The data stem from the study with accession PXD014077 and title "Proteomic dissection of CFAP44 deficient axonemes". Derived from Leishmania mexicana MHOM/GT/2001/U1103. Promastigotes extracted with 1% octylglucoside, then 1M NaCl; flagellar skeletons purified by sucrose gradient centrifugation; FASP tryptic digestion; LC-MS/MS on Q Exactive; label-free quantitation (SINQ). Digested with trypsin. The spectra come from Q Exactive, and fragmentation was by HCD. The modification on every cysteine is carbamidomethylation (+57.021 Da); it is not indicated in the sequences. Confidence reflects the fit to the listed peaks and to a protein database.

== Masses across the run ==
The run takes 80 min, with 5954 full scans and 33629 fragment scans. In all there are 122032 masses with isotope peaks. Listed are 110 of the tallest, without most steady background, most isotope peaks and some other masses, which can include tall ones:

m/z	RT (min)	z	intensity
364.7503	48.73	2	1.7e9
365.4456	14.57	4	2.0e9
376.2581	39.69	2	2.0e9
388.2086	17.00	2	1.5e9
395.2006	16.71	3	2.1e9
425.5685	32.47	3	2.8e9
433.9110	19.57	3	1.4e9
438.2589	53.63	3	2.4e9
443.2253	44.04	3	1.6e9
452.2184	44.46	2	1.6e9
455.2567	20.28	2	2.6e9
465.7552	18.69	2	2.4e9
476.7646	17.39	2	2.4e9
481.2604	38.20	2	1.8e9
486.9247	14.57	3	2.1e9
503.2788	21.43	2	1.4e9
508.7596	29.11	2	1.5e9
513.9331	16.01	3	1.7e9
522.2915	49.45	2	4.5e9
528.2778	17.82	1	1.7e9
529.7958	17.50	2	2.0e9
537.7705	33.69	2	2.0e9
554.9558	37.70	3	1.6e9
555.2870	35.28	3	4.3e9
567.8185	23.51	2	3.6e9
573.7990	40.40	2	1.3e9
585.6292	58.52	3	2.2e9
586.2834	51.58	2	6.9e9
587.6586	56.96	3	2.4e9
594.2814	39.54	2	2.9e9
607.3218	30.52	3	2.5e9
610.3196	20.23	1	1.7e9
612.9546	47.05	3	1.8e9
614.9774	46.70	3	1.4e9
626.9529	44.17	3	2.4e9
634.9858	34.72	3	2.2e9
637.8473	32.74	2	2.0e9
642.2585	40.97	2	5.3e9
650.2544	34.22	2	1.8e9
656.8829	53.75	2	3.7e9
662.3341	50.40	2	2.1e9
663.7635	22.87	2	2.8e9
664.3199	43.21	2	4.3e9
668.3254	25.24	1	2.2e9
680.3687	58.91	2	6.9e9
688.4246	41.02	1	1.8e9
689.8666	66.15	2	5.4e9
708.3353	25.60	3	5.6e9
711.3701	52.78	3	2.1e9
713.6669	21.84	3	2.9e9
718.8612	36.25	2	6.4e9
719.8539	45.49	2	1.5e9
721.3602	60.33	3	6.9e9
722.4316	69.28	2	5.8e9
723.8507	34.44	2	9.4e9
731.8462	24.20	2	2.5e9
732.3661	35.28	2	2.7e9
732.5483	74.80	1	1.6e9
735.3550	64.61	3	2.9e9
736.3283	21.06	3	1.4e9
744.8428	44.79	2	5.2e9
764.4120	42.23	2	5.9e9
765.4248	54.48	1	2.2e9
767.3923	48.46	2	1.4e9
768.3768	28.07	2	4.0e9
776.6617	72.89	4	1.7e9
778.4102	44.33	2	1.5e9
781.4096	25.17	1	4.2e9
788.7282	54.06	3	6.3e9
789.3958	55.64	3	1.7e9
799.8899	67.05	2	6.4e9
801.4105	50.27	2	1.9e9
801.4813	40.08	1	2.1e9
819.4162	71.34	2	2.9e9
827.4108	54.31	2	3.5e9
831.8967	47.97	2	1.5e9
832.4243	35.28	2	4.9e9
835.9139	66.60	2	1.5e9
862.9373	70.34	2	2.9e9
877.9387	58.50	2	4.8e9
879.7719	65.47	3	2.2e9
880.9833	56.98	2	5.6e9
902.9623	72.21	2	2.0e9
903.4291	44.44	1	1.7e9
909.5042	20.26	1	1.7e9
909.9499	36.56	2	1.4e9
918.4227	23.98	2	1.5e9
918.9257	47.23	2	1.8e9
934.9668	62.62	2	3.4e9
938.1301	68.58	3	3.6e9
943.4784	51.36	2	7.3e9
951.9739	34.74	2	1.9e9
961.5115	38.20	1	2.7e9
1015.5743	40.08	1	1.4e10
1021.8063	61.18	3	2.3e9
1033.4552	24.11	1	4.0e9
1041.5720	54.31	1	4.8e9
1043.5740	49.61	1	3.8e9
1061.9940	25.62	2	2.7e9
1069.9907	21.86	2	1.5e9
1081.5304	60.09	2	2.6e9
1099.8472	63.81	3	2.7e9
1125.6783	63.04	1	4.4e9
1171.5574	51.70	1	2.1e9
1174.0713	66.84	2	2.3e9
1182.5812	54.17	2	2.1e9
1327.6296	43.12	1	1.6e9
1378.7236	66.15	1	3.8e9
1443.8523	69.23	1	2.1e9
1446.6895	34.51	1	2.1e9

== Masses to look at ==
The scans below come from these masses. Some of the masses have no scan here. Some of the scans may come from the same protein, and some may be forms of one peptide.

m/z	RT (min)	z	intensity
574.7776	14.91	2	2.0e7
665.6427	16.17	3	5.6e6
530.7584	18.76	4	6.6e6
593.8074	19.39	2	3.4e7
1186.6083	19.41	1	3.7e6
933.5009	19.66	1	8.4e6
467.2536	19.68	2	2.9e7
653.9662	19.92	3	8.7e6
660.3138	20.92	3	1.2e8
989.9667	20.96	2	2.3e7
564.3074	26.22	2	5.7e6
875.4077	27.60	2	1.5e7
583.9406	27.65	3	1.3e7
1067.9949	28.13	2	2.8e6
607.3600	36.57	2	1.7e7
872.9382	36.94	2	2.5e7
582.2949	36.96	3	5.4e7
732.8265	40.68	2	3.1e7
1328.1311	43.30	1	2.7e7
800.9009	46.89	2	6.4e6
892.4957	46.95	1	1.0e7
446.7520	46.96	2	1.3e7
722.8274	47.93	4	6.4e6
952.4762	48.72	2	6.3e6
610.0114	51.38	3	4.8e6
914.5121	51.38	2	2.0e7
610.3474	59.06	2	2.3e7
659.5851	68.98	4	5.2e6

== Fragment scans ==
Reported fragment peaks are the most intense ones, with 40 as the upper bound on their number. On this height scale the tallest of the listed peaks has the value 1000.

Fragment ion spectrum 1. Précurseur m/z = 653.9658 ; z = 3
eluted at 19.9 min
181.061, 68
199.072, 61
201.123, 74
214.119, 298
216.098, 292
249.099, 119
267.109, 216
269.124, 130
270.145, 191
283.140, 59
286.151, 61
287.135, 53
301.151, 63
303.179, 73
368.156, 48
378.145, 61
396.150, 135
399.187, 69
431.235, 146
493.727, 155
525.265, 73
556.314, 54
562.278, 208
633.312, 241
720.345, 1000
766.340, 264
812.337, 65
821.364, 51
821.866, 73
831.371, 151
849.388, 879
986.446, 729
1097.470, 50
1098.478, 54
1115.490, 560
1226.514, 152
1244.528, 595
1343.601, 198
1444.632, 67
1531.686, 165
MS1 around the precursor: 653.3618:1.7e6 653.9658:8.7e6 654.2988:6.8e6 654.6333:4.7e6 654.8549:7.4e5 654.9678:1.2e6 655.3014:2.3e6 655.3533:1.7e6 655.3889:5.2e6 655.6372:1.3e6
Call: AAASQSTVEEHESAMQQR
Confidence in the match: firm
Other possibilities: none found
Protein: Uncharacterized protein (LMXM_31_2220, E9B303)
Annotation: 201.123 internal TV | 214.119 b3 | 216.098 internal SQ | 249.099 internal EH-H2O | 267.109 internal EH | 269.124 internal ASQ-H2O | 283.140 b4-H2O | 286.151 y2-NH3 | 287.135 internal ASQ | 301.151 b4 | 303.179 y2 | 396.150 internal EEH | 431.235 y3 | 493.727 y8^2+ | 562.278 y4 | 633.312 y5 | 720.345 y6 | 766.340 y13^2+ | 821.364 y14-H2O^2+ | 821.866 y14-NH3^2+ | 831.371 y7-H2O | 849.388 y7 | 986.446 y8 | 1097.470 y9-H2O | 1098.478 y9-H2O 13C | 1115.490 y9 | 1226.514 y10-H2O | 1244.528 y10 | 1343.601 y11 | 1444.632 y12 | 1531.686 y13

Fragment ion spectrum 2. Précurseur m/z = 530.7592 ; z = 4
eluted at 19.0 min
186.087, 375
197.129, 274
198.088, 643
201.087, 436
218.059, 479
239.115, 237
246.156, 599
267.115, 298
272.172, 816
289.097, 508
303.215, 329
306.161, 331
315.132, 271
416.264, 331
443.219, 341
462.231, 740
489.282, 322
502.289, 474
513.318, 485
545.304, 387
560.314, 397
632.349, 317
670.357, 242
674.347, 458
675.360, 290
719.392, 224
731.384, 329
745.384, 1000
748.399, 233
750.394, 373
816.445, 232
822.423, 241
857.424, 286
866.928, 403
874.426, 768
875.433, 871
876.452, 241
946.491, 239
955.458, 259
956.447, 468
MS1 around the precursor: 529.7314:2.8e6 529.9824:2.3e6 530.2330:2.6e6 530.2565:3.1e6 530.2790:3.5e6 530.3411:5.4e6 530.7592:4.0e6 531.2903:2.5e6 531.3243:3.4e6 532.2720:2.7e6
Call: GCAVAAENDGRVTASTAADRK
Confidence in the match: good
Other possibilities: none found
Protein: Uncharacterized protein (LMXM_31_2220, E9B303)
Annotation: 218.059 b2 | 289.097 b3 | 303.215 y2 | 315.132 internal AEN | 489.282 y4 | 560.314 y5 | 674.347 y13^2+ | 731.384 y14^2+ | 748.399 y7 | 822.423 y16-H2O^2+ | 866.928 y17^2+

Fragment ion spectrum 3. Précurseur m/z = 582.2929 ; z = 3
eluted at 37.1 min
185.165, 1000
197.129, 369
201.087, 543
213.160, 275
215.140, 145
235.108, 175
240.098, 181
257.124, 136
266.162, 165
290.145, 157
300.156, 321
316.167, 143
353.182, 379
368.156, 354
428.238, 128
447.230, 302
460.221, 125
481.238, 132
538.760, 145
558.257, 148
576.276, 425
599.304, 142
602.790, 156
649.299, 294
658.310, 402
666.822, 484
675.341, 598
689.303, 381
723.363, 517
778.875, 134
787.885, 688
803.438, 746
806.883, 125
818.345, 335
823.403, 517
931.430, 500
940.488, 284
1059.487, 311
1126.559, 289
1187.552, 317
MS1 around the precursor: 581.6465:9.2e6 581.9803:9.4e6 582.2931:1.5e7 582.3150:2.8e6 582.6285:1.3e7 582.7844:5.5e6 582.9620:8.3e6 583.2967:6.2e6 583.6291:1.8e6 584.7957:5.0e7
Call: VAELQQQLEMERDR
Confidence in the match: firm
Other possibilities: none found
Protein: Uncharacterized protein (LMXM_31_2220, E9B303)
Annotation: 201.087 internal AE | 257.124 internal QQ | 290.145 y2 | 300.156 b3 | 428.238 y3-H2O | 538.760 y8^2+ | 602.790 y9^2+ | 658.310 y10-NH3^2+ | 666.822 y10^2+ | 689.303 y5-NH3 | 723.363 y11^2+ | 778.875 y12-H2O^2+ | 787.885 y12^2+ | 818.345 y6-NH3 | 823.403 y13^2+ | 931.430 y7-NH3 | 1059.487 y8-NH3 | 1187.552 y9-NH3
Further peaks fit a co-eluting peptide: LVFSVADAHKVEQGSR (3+, m/z 581.65): 213.160 b2 | 447.230 y4 | 576.276 y5 | 675.341 y6 | 803.438 y7 | 940.488 b9 | 1126.559 y10

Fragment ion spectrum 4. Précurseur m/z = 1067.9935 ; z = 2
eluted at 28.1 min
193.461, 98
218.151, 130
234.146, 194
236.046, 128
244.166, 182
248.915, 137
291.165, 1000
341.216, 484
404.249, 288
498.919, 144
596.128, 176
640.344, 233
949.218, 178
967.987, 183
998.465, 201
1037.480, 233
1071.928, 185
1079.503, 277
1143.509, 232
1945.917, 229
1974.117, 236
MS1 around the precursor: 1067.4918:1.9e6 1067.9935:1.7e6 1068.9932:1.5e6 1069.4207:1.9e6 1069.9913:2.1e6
Call: no reliable match

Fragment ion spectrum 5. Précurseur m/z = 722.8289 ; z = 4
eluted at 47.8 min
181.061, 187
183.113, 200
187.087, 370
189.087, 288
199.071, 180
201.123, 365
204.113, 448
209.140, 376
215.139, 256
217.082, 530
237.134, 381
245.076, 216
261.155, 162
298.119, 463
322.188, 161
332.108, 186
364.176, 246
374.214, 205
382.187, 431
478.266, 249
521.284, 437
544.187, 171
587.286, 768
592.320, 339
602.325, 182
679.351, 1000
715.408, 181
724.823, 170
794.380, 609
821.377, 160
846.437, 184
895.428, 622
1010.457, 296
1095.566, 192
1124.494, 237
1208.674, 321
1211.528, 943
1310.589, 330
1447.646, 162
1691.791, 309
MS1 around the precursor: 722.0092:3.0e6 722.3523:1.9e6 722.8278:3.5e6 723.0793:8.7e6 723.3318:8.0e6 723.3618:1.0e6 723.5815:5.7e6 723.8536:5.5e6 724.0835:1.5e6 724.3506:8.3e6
Call: WQSEDTEALHPFHVSNDTDSAFQAR
Confidence in the match: firm
Other possibilities: none found
Protein: Na/H antiporter-like protein (LMXM_23_0830, E9AW98)
Annotation: 189.087 internal SE-CO | 199.071 internal SE-H2O | 209.140 internal HV-CO | 217.082 internal SE | 237.134 internal HV | 245.076 internal ED | 298.119 b2-NH3 | 322.188 internal ALH | 332.108 internal SED | 374.214 y3 | 382.187 internal HPF | 521.284 y4 | 592.320 y5 | 679.351 y6 | 794.380 y7 | 895.428 y8 | 1010.457 y9 | 1124.494 y10 | 1211.528 y11 | 1310.589 y12 | 1447.646 y13 | 1691.791 y15

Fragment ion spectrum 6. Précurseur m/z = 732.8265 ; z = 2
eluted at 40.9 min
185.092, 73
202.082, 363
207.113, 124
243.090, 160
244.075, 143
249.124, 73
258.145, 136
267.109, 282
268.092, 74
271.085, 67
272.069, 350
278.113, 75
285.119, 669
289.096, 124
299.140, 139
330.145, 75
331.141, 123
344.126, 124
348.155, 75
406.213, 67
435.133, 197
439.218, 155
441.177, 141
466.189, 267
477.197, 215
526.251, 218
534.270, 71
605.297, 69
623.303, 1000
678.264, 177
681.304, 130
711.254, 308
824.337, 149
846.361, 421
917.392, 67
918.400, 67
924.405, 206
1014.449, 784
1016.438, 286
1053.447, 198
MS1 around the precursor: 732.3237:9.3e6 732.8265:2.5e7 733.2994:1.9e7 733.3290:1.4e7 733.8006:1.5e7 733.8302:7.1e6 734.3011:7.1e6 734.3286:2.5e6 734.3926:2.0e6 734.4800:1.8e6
Call: QCYYNIPSYEK
Confidence in the match: good
Other possibilities: none found
Protein: ATP synthase F1 subunit gamma protein (LMXM_21_1770, E9AVH3)
Annotation: 258.145 y2-H2O | 271.085 b2-H2O | 272.069 b2-NH3 | 289.096 b2 | 330.145 internal PSY-H2O | 348.155 internal PSY | 435.133 b3-NH3 | 439.218 y3 | 441.177 internal YYN | 477.197 internal PSYE | 526.251 y4 | 605.297 y5-H2O | 623.303 y5 | 711.254 b5-H2O | 824.337 b6-H2O
Further peaks fit a co-eluting peptide: NSTFPAPAPDMCR (2+, m/z 732.32): 202.082 b2 | 466.189 y3 | 846.361 y7 | 917.392 y8 | 1014.449 y9

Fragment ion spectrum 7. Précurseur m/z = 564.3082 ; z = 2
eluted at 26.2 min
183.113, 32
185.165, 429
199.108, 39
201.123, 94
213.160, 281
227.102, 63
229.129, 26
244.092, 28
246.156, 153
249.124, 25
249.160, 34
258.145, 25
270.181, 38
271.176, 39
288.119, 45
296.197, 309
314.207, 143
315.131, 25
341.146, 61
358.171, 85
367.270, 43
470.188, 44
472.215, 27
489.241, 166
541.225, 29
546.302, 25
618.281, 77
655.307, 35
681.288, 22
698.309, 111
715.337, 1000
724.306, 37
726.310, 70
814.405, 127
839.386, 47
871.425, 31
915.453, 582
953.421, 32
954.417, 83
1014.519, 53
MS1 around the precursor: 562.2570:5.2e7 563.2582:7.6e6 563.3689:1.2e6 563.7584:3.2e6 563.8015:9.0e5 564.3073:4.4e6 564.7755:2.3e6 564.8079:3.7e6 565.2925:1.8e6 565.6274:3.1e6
Call: IVTVPENEAR
Confidence in the match: firm
Other possibilities: none found
Protein: Na/H antiporter-like protein (LMXM_23_0830, E9AW98)
Annotation: 183.113 internal VT-H2O | 185.165 a2 | 199.108 internal PE-CO | 201.123 internal VT | 213.160 b2 | 227.102 internal PE | 229.129 y2-NH3 | 244.092 internal EN | 246.156 y2 | 296.197 b3-H2O | 314.207 b3 | 315.131 internal NEA | 341.146 internal PEN | 358.171 y6^2+ | 470.188 internal PENE | 472.215 y4-NH3 | 489.241 y4 | 541.225 internal PENEA | 618.281 y5 | 698.309 y6-NH3 | 715.337 y6 | 814.405 y7 | 915.453 y8 | 1014.519 y9

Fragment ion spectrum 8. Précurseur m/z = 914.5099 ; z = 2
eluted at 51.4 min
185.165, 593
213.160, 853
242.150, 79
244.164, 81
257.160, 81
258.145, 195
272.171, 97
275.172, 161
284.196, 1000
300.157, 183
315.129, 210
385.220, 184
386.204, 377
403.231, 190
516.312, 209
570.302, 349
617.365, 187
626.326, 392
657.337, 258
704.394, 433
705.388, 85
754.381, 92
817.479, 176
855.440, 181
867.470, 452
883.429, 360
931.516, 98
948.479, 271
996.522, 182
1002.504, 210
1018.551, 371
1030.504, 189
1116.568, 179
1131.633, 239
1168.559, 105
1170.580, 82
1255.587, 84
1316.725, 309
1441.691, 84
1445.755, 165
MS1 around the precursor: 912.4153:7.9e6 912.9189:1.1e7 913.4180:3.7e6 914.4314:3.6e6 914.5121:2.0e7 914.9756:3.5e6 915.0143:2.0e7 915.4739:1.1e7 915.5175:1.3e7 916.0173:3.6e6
Call: LVAVEGQLSNISTLQQK
Confidence in the match: firm
Other possibilities: none found
Protein: ATP synthase F1 subunit gamma protein (LMXM_21_1770, E9AVH3)
Annotation: 185.165 a2 | 213.160 b2 | 242.150 internal QL | 257.160 y2-H2O | 258.145 y2-NH3 | 275.172 y2 | 284.196 b3 | 300.157 internal AVE | 315.129 internal EGQ | 385.220 y3-H2O | 386.204 y3-NH3 | 403.231 y3 | 516.312 y4 | 617.365 y5 | 704.394 y6 | 817.479 y7 | 931.516 y8 | 1018.551 y9 | 1131.633 y10 | 1316.725 y12 | 1445.755 y13

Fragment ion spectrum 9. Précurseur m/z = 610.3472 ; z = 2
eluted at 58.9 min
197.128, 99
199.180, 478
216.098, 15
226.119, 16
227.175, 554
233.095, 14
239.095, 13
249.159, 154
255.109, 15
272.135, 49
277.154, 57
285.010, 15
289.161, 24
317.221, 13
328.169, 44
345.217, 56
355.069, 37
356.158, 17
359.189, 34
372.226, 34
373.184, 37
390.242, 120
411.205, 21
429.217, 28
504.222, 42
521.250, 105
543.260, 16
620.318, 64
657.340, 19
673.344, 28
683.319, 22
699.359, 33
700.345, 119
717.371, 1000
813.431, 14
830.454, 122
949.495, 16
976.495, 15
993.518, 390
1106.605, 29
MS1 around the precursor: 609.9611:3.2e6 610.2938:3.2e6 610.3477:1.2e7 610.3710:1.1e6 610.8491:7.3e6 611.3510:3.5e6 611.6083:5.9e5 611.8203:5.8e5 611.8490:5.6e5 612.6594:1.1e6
Call: IIYIPVMTNR
Confidence in the match: firm
Other possibilities: none found
Protein: ATP synthase F1 subunit gamma protein (LMXM_21_1770, E9AVH3)
Annotation: 197.128 internal PV | 199.180 a2 | 216.098 internal TN | 227.175 b2 | 233.095 internal MT | 249.159 internal IY-CO | 272.135 y2-NH3 | 277.154 internal IY | 289.161 y2 | 328.169 internal PVM | 359.189 y6^2+ | 372.226 b3-H2O | 373.184 y3-NH3 | 390.242 b3 | 429.217 internal PVMT | 504.222 y4-NH3 | 521.250 y4 | 543.260 internal PVMTN | 620.318 y5 | 699.359 y6-H2O | 700.345 y6-NH3 | 717.371 y6 | 813.431 y7-NH3 | 830.454 y7 | 976.495 y8-NH3 | 993.518 y8 | 1106.605 y9

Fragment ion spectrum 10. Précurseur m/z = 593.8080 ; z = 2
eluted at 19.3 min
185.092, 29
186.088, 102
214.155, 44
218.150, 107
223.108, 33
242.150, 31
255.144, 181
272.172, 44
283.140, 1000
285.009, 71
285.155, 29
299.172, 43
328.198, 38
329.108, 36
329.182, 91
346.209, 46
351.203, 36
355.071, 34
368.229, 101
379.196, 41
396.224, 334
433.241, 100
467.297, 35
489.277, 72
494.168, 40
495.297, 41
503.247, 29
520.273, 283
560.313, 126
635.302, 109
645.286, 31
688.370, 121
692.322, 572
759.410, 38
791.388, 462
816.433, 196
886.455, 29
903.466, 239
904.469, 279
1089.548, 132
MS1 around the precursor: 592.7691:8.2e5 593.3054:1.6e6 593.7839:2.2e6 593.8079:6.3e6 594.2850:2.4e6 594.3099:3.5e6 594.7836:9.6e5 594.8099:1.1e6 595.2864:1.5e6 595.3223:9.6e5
Call: PGQLVGDSSQAK
Confidence in the match: firm
Other possibilities: none found
Protein: ATP synthase F1 subunit gamma protein (LMXM_21_1770, E9AVH3)
Annotation: 186.088 internal GQ | 214.155 internal QL-CO | 218.150 y2 | 242.150 internal QL | 255.144 a3 | 283.140 b3 | 299.172 internal GQL | 328.198 y3-H2O | 329.182 y3-NH3 | 346.209 y3 | 368.229 a4 | 379.196 b4-NH3 | 396.224 b4 | 433.241 y4 | 467.297 a5 | 495.297 b5 | 503.247 y5-NH3 | 520.273 y5 | 635.302 y6 | 692.322 y7 | 791.388 y8 | 886.455 y9-H2O | 904.469 y9 | 1089.548 y11

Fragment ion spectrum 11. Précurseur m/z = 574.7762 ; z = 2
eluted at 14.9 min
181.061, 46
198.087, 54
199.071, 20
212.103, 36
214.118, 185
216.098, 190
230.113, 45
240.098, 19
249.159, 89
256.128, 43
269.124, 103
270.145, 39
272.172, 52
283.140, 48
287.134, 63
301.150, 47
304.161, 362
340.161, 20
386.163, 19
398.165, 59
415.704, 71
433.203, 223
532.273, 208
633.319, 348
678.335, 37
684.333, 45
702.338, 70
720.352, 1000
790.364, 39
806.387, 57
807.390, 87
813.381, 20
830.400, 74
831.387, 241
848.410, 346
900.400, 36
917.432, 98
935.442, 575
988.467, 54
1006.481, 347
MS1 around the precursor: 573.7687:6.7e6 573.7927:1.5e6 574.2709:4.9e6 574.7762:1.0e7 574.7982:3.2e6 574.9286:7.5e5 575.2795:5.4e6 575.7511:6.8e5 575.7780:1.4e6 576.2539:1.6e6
Call: AAASQSTVEER
Confidence in the match: good
Other possibilities: none found
Protein: Uncharacterized protein (LMXM_31_2220, E9B303)
Annotation: 198.087 internal SQ-H2O | 212.103 internal AAS-H2O | 214.118 b3 | 216.098 internal SQ | 230.113 internal AAS | 283.140 b4-H2O | 287.134 y2-NH3 | 301.150 b4 | 304.161 y2 | 415.704 y7-H2O^2+ | 433.203 y3 | 532.273 y4 | 633.319 y5 | 702.338 y6-H2O | 720.352 y6 | 830.400 y7-H2O | 831.387 y7-NH3 | 848.410 y7 | 917.432 y8-H2O | 935.442 y8 | 988.467 y9-H2O | 1006.481 y9

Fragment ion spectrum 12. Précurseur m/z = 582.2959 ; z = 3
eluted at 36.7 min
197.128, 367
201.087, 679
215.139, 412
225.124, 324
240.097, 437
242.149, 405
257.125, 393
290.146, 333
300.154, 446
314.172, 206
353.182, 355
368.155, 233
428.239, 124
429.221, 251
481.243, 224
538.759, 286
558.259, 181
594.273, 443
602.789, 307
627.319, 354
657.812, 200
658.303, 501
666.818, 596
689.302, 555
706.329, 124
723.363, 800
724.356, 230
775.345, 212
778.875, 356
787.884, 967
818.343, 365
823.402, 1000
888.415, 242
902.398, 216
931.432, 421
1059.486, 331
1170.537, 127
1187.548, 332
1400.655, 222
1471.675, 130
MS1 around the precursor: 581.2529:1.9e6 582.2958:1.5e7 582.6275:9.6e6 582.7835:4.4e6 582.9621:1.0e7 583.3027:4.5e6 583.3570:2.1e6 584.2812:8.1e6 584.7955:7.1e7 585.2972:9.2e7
Same precursor as scan 3 and at about the same time. Recurring here: that scan's b3, y2, y8^2+, y9^2+, y10^2+, y11^2+, y12^2+ and y13^2+.
Call: VAELQQQLEMERDR
Confidence in the match: firm
Other possibilities: none found
Protein: Uncharacterized protein (LMXM_31_2220, E9B303)
Annotation: 201.087 internal AE | 242.149 internal LQ | 257.125 internal QQ | 290.146 y2 | 300.154 b3 | 314.172 internal AEL | 428.239 y3-H2O | 429.221 y3-NH3 | 538.759 y8^2+ | 558.259 y4-NH3 | 594.273 y9-NH3^2+ | 602.789 y9^2+ | 657.812 y10-H2O^2+ | 658.303 y10-NH3^2+ | 666.818 y10^2+ | 689.302 y5-NH3 | 706.329 y5 | 723.363 y11^2+ | 778.875 y12-H2O^2+ | 787.884 y12^2+ | 818.343 y6-NH3 | 823.402 y13^2+ | 931.432 y7-NH3 | 1059.486 y8-NH3 | 1187.548 y9-NH3

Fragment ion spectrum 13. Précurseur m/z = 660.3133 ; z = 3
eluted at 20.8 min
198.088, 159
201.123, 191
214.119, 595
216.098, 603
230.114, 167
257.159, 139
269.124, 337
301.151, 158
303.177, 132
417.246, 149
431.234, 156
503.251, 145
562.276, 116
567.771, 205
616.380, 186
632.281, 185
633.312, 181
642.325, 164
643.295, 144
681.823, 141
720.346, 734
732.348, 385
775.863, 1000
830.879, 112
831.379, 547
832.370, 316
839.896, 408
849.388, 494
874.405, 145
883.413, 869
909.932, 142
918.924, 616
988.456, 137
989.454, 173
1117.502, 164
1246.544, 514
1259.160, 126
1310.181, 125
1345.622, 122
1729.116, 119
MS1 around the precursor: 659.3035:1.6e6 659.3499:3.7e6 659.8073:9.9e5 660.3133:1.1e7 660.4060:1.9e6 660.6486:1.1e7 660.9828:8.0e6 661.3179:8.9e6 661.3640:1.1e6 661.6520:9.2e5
Call: AAASQSTVEERESAMQQR
Confidence in the match: firm
Other possibilities: none found
Protein: Uncharacterized protein (LMXM_31_2220, E9B303)
Annotation: 198.088 internal SQ-H2O | 201.123 internal TV | 214.119 b3 | 216.098 internal SQ | 230.114 internal AAS | 301.151 b4 | 303.177 y2 | 431.234 y3 | 503.251 y8^2+ | 562.276 y4 | 567.771 y9^2+ | 632.281 y10^2+ | 633.312 y5 | 681.823 y11^2+ | 720.346 y6 | 732.348 y12^2+ | 775.863 y13^2+ | 830.879 y14-H2O^2+ | 831.379 y7-H2O | 832.370 y7-NH3 | 839.896 y14^2+ | 849.388 y7 | 874.405 y15-H2O^2+ | 883.413 y15^2+ | 909.932 y16-H2O^2+ | 918.924 y16^2+ | 988.456 y8-NH3 | 1117.502 y9-NH3 | 1246.544 y10-NH3 | 1345.622 y11-NH3

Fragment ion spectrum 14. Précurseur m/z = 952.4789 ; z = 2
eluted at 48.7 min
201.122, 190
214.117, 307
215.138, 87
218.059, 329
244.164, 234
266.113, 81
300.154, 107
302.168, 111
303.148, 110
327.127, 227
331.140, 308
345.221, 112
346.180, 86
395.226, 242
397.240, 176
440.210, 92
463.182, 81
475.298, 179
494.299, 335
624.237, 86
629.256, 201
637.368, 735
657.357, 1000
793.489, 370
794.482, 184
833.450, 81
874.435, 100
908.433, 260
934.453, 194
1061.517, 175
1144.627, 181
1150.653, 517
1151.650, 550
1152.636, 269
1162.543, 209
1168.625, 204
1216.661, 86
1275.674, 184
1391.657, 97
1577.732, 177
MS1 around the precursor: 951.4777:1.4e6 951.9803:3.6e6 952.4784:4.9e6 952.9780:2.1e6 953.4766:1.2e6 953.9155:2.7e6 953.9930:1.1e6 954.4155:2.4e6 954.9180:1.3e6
Call: AAAIDADLTSTGLQDDAVR isolated at M+1
Confidence in the match: tentative
Other possibilities: none found
Protein: Uncharacterized protein (LMXM_31_2220, E9B303), if the peptide is right
Annotation: 214.117 b3 | 345.221 y3 | 1061.517 y10 | 1275.674 y12

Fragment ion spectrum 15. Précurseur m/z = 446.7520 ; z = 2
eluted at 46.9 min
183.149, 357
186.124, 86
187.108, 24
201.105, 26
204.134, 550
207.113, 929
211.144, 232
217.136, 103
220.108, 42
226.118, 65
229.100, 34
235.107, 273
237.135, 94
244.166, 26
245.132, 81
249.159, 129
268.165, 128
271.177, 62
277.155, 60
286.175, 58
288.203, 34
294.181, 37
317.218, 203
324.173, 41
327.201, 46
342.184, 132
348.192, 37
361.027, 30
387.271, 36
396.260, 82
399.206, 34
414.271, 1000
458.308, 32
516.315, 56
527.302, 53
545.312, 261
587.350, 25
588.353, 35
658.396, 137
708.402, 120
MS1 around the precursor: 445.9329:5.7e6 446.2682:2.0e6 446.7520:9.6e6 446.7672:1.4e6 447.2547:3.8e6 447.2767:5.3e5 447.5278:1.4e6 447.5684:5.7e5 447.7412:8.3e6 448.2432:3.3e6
Call: AYLMPLGK
Confidence in the match: firm
Other possibilities: none found
Protein: ATP synthase F1 subunit gamma protein (LMXM_21_1770, E9AVH3)
Annotation: 183.149 internal PL-CO | 186.124 y2-H2O | 187.108 y2-NH3 | 201.105 internal MP-CO | 204.134 y2 | 207.113 a2 | 211.144 internal PL | 217.136 internal LM-CO | 229.100 internal MP | 235.107 b2 | 245.132 internal LM | 249.159 internal YL-CO | 268.165 internal PLG | 277.155 internal YL | 317.218 y3 | 342.184 internal LMP | 348.192 b3 | 396.260 y4-H2O | 399.206 internal MPLG | 414.271 y4 | 545.312 y5 | 658.396 y6

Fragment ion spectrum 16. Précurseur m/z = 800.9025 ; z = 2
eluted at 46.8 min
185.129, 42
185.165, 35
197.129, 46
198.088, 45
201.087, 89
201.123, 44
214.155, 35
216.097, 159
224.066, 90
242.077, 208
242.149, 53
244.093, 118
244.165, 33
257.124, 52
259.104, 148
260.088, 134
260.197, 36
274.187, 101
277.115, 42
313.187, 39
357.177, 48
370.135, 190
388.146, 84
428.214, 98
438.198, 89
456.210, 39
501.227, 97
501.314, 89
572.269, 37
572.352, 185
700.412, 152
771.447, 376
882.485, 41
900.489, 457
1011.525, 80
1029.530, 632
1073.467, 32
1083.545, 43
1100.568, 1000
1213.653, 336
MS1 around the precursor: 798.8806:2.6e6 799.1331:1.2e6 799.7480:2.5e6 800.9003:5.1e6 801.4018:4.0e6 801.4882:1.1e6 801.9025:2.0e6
Call: DGSQLAEEAQANLVR
Confidence in the match: firm
Other possibilities: none found
Protein: Uncharacterized protein (LMXM_31_2220, E9B303)
Annotation: 185.129 internal LA | 198.088 internal SQ-H2O | 201.087 internal AE | 214.155 internal QL-CO | 216.097 internal SQ | 242.077 b3-H2O | 242.149 internal QL | 260.088 b3 | 274.187 y2 | 313.187 internal QLA | 370.135 b4-H2O | 388.146 b4 | 501.227 b5 | 501.314 y4 | 572.269 b6 | 572.352 y5 | 700.412 y6 | 771.447 y7 | 882.485 y8-H2O | 900.489 y8 | 1011.525 y9-H2O | 1029.530 y9 | 1083.545 y10-NH3 | 1100.568 y10 | 1213.653 y11

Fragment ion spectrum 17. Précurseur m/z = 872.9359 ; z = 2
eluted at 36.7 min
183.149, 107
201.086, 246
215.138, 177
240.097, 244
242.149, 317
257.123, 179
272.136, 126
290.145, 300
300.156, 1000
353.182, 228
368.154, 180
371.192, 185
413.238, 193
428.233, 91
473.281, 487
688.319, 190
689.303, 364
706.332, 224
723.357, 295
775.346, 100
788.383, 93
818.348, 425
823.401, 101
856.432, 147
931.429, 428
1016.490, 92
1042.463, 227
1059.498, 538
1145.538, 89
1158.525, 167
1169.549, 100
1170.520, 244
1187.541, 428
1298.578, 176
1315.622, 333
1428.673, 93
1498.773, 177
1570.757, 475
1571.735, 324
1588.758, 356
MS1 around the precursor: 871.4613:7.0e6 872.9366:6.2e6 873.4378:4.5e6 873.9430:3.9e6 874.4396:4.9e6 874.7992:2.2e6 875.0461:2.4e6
Same neutral mass as scan 3, in a different charge state and at about the same time. Shared peaks include scan 3's b3, y2, y11^2+ and y13^2+.
Call: VAELQQQLEMERDR
Confidence in the match: good
Other possibilities: none found
Protein: Uncharacterized protein (LMXM_31_2220, E9B303)
Annotation: 201.086 internal AE | 242.149 internal LQ | 257.123 internal QQ | 272.136 y2-H2O | 290.145 y2 | 300.156 b3 | 353.182 internal ELQ-H2O | 371.192 internal ELQ | 413.238 b4 | 428.233 y3-H2O | 688.319 y5-H2O | 689.303 y5-NH3 | 706.332 y5 | 723.357 y11^2+ | 818.348 y6-NH3 | 823.401 y13^2+ | 931.429 y7-NH3 | 1059.498 y8-NH3 | 1187.541 y9-NH3 | 1315.622 y10-NH3 | 1428.673 y11-NH3 | 1570.757 b13

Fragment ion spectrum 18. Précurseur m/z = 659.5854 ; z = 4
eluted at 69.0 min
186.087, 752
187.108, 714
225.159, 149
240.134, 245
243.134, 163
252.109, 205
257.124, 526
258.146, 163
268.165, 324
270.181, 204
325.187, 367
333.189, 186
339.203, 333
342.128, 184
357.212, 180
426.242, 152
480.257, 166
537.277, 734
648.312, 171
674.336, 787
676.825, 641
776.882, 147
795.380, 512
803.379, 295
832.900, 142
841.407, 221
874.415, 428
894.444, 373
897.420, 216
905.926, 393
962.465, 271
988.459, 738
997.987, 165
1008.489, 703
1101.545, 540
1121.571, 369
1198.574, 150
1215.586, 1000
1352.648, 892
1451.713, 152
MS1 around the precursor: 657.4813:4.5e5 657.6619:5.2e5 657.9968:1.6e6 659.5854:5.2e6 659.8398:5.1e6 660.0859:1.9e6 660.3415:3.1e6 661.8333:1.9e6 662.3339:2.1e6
Call: AVVSVANALEETVHNLNAEHGFGTR
Confidence in the match: firm
Other possibilities: none found
Protein: Na/H antiporter-like protein (LMXM_23_0830, E9AW98)
Annotation: 186.087 internal AN | 187.108 internal VS | 240.134 internal SVA-H2O | 243.134 internal LE | 252.109 internal HN | 257.124 internal ANA | 258.146 internal SVA | 270.181 b3 | 333.189 y3 | 339.203 b4-H2O | 357.212 b4 | 480.257 y4 | 537.277 y5 | 674.336 y6 | 676.825 y12^2+ | 776.882 y14^2+ | 803.379 y7 | 832.900 y15-NH3^2+ | 841.407 y15^2+ | 874.415 y8 | 897.420 y16-NH3^2+ | 905.926 y16^2+ | 962.465 y17^2+ | 988.459 y9 | 997.987 y18^2+ | 1101.545 y10 | 1215.586 y11 | 1352.648 y12 | 1451.713 y13

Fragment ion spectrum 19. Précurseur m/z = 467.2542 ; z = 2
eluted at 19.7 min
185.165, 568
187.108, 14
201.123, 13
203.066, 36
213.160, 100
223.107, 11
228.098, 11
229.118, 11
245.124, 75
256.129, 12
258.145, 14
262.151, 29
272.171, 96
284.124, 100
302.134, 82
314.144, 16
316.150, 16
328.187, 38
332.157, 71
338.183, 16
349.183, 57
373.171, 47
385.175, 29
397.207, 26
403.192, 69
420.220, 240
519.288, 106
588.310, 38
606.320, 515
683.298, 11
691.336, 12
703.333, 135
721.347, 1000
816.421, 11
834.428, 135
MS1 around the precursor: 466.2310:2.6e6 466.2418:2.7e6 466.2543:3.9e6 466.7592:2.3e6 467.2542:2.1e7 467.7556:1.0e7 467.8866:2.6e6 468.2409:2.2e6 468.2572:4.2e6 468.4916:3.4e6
Call: VIDSVASSR
Confidence in the match: firm
Other possibilities: none found
Protein: ATP synthase F1 subunit gamma protein (LMXM_21_1770, E9AVH3)
Annotation: 185.165 a2 | 187.108 internal SV | 201.123 internal ID-CO | 203.066 internal DS | 213.160 b2 | 229.118 internal ID | 245.124 y2-NH3 | 258.145 internal SVA | 262.151 y2 | 284.124 internal DSV-H2O | 302.134 internal DSV | 316.150 internal IDS | 328.187 b3 | 332.157 y3-NH3 | 349.183 y3 | 373.171 internal DSVA | 397.207 b4-H2O | 403.192 y4-NH3 | 420.220 y4 | 519.288 y5 | 588.310 y6-H2O | 606.320 y6 | 703.333 y7-H2O | 721.347 y7 | 816.421 y8-H2O | 834.428 y8

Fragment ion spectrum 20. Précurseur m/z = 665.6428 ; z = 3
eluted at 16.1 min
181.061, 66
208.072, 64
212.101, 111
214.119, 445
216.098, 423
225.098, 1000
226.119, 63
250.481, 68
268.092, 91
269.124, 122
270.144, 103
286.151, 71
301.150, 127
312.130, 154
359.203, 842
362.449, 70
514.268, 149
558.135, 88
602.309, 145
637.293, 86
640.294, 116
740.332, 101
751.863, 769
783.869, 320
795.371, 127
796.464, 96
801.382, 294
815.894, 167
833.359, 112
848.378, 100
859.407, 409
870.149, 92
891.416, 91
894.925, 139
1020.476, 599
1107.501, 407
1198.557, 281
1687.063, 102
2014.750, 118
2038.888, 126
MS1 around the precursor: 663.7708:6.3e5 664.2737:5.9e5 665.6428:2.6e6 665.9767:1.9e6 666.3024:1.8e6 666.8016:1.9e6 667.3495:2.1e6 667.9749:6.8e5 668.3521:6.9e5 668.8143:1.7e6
Against scan 13, the neutral mass is about 15.99 Da heavier. Shared peaks include scan 13's b3 and b4. Moved by the same mass, divided by the ion's charge: that scan's y12^2+ to 740.332, y13^2+ to 783.869, y15^2+ to 891.416.
Call: AAASQSTVEERESAM[Oxidation]QQR
Confidence in the match: good
Other possibilities: none found
Protein: Uncharacterized protein (LMXM_31_2220, E9B303)
Annotation: 214.119 b3 | 286.151 y2-NH3 | 301.150 b4 | 640.294 y10^2+ | 740.332 y12^2+ | 751.863 y13-CH4SO^2+ | 783.869 y13^2+ | 859.407 y15-CH4SO^2+ | 891.416 y15^2+
Further peaks fit a co-eluting peptide: SHSPQGTYDPSR (2+, m/z 666.30): 225.098 b2 | 312.130 b3 | 359.203 y3 | 637.293 y5 | 795.371 y7 | 1020.476 y9

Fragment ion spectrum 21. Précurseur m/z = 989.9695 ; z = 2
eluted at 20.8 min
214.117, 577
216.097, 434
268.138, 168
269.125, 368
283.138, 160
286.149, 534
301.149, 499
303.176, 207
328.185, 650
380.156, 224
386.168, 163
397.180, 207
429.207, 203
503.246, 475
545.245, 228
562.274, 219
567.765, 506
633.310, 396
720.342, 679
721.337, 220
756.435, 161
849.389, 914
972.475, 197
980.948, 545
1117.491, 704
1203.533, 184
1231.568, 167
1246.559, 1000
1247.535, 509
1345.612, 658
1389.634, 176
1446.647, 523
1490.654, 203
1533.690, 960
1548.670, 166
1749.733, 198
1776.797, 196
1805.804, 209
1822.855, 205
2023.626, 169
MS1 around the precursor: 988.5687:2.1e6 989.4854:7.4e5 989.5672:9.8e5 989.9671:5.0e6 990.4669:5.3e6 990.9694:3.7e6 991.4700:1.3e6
The same neutral mass as scan 13, at another charge and at about the same time. Recurring here: that scan's b3, b4, y2, y4, y5, y6, y7 and y9^2+.
Call: AAASQSTVEERESAMQQR
Confidence in the match: firm
Other possibilities: none found
Protein: Uncharacterized protein (LMXM_31_2220, E9B303)
Annotation: 214.117 b3 | 216.097 internal SQ | 283.138 b4-H2O | 286.149 y2-NH3 | 301.149 b4 | 303.176 y2 | 429.207 b5 | 545.245 y4-NH3 | 562.274 y4 | 567.765 y9^2+ | 633.310 y5 | 720.342 y6 | 849.389 y7 | 980.948 p-H2O^2+ | 1117.491 y9-NH3 | 1345.612 y11-NH3 | 1446.647 y12-NH3 | 1533.690 y13-NH3

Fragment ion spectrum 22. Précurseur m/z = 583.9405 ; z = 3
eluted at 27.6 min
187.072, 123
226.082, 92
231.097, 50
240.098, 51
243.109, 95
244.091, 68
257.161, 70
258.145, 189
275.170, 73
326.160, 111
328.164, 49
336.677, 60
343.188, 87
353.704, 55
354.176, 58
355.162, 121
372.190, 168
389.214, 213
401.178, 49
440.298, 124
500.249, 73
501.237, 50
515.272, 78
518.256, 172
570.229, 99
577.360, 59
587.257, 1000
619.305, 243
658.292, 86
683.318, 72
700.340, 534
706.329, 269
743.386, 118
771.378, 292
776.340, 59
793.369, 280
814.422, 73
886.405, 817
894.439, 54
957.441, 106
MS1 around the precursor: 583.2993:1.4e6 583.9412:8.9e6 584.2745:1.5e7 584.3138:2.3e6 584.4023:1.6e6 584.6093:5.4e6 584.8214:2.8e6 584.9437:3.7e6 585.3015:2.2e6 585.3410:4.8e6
Call: WREDLADASSTENQK
Confidence in the match: firm
Other possibilities: none found
Protein: ATP synthase F1 subunit gamma protein (LMXM_21_1770, E9AVH3)
Annotation: 187.072 internal AD | 226.082 internal EN-H2O | 231.097 internal TE | 243.109 internal NQ | 244.091 internal EN | 257.161 y2-H2O | 258.145 y2-NH3 | 275.170 y2 | 326.160 b2-NH3 | 343.188 b2 | 372.190 y3-NH3 | 389.214 y3 | 401.178 internal RED | 500.249 y4-H2O | 518.256 y4 | 570.229 b4-NH3 | 587.257 b4 | 619.305 y5 | 683.318 b5-NH3 | 700.340 b5 | 706.329 y6 | 743.386 a6 | 771.378 b6 | 776.340 y7-NH3 | 793.369 y7 | 886.405 b7 | 957.441 b8

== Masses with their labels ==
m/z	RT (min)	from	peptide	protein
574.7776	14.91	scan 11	AAASQSTVEER	Uncharacterized protein (E9B303)
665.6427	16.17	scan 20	AAASQSTVEERESAM[Oxidation]QQR	Uncharacterized protein (E9B303)
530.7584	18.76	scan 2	GCAVAAENDGRVTASTAADRK	Uncharacterized protein (E9B303)
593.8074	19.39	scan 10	PGQLVGDSSQAK	ATP synthase F1 subunit gamma protein (E9AVH3)
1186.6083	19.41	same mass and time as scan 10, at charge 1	PGQLVGDSSQAK	ATP synthase F1 subunit gamma protein (E9AVH3)
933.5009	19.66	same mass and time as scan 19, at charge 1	VIDSVASSR	ATP synthase F1 subunit gamma protein (E9AVH3)
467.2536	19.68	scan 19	VIDSVASSR	ATP synthase F1 subunit gamma protein (E9AVH3)
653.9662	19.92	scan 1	AAASQSTVEEHESAMQQR	Uncharacterized protein (E9B303)
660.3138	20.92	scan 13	AAASQSTVEERESAMQQR	Uncharacterized protein (E9B303)
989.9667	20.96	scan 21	AAASQSTVEERESAMQQR	Uncharacterized protein (E9B303)
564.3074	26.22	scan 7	IVTVPENEAR	Na/H antiporter-like protein (E9AW98)
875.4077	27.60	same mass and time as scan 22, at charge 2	WREDLADASSTENQK	ATP synthase F1 subunit gamma protein (E9AVH3)
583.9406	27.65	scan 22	WREDLADASSTENQK	ATP synthase F1 subunit gamma protein (E9AVH3)
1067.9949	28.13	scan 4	unlabelled	-
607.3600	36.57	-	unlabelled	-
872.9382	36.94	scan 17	VAELQQQLEMERDR	Uncharacterized protein (E9B303)
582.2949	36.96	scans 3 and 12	VAELQQQLEMERDR	Uncharacterized protein (E9B303)
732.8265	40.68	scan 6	QCYYNIPSYEK	ATP synthase F1 subunit gamma protein (E9AVH3)
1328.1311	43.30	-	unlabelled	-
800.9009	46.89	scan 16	DGSQLAEEAQANLVR	Uncharacterized protein (E9B303)
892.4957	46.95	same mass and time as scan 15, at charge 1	AYLMPLGK	ATP synthase F1 subunit gamma protein (E9AVH3)
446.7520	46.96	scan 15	AYLMPLGK	ATP synthase F1 subunit gamma protein (E9AVH3)
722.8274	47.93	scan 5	WQSEDTEALHPFHVSNDTDSAFQAR	Na/H antiporter-like protein (E9AW98)
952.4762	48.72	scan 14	AAAIDADLTSTGLQDDAVR isolated at M+1 (only a guess)	Uncharacterized protein (E9B303), if the peptide is right
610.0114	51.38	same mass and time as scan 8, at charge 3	LVAVEGQLSNISTLQQK	ATP synthase F1 subunit gamma protein (E9AVH3)
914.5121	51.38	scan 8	LVAVEGQLSNISTLQQK	ATP synthase F1 subunit gamma protein (E9AVH3)
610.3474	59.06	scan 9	IIYIPVMTNR	ATP synthase F1 subunit gamma protein (E9AVH3)
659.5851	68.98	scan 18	AVVSVANALEETVHNLNAEHGFGTR	Na/H antiporter-like protein (E9AW98)

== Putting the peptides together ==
- Scans 1, 2, 3, 11, 12, 13, 16, 17, 20 and 21: 6 peptides of Uncharacterized protein (LMXM_31_2220, E9B303). These scans cover residues 536-567, 850-867, 1073-1087 and 1424-1444 of its 1541 residues. Scan 14 may belong here too.
- Scans 5, 7 and 18: 3 peptides of Na/H antiporter-like protein (LMXM_23_0830, E9AW98). These scans cover residues 796-820, 993-1002 and 1393-1417 of its 1499 residues.
- Scans 6, 8, 9, 10, 15, 19 and 22: 7 peptides of ATP synthase F1 subunit gamma protein (LMXM_21_1770, E9AVH3). These scans cover residues 57-78, 91-107, 170-195 and 240-256 of its 303 residues.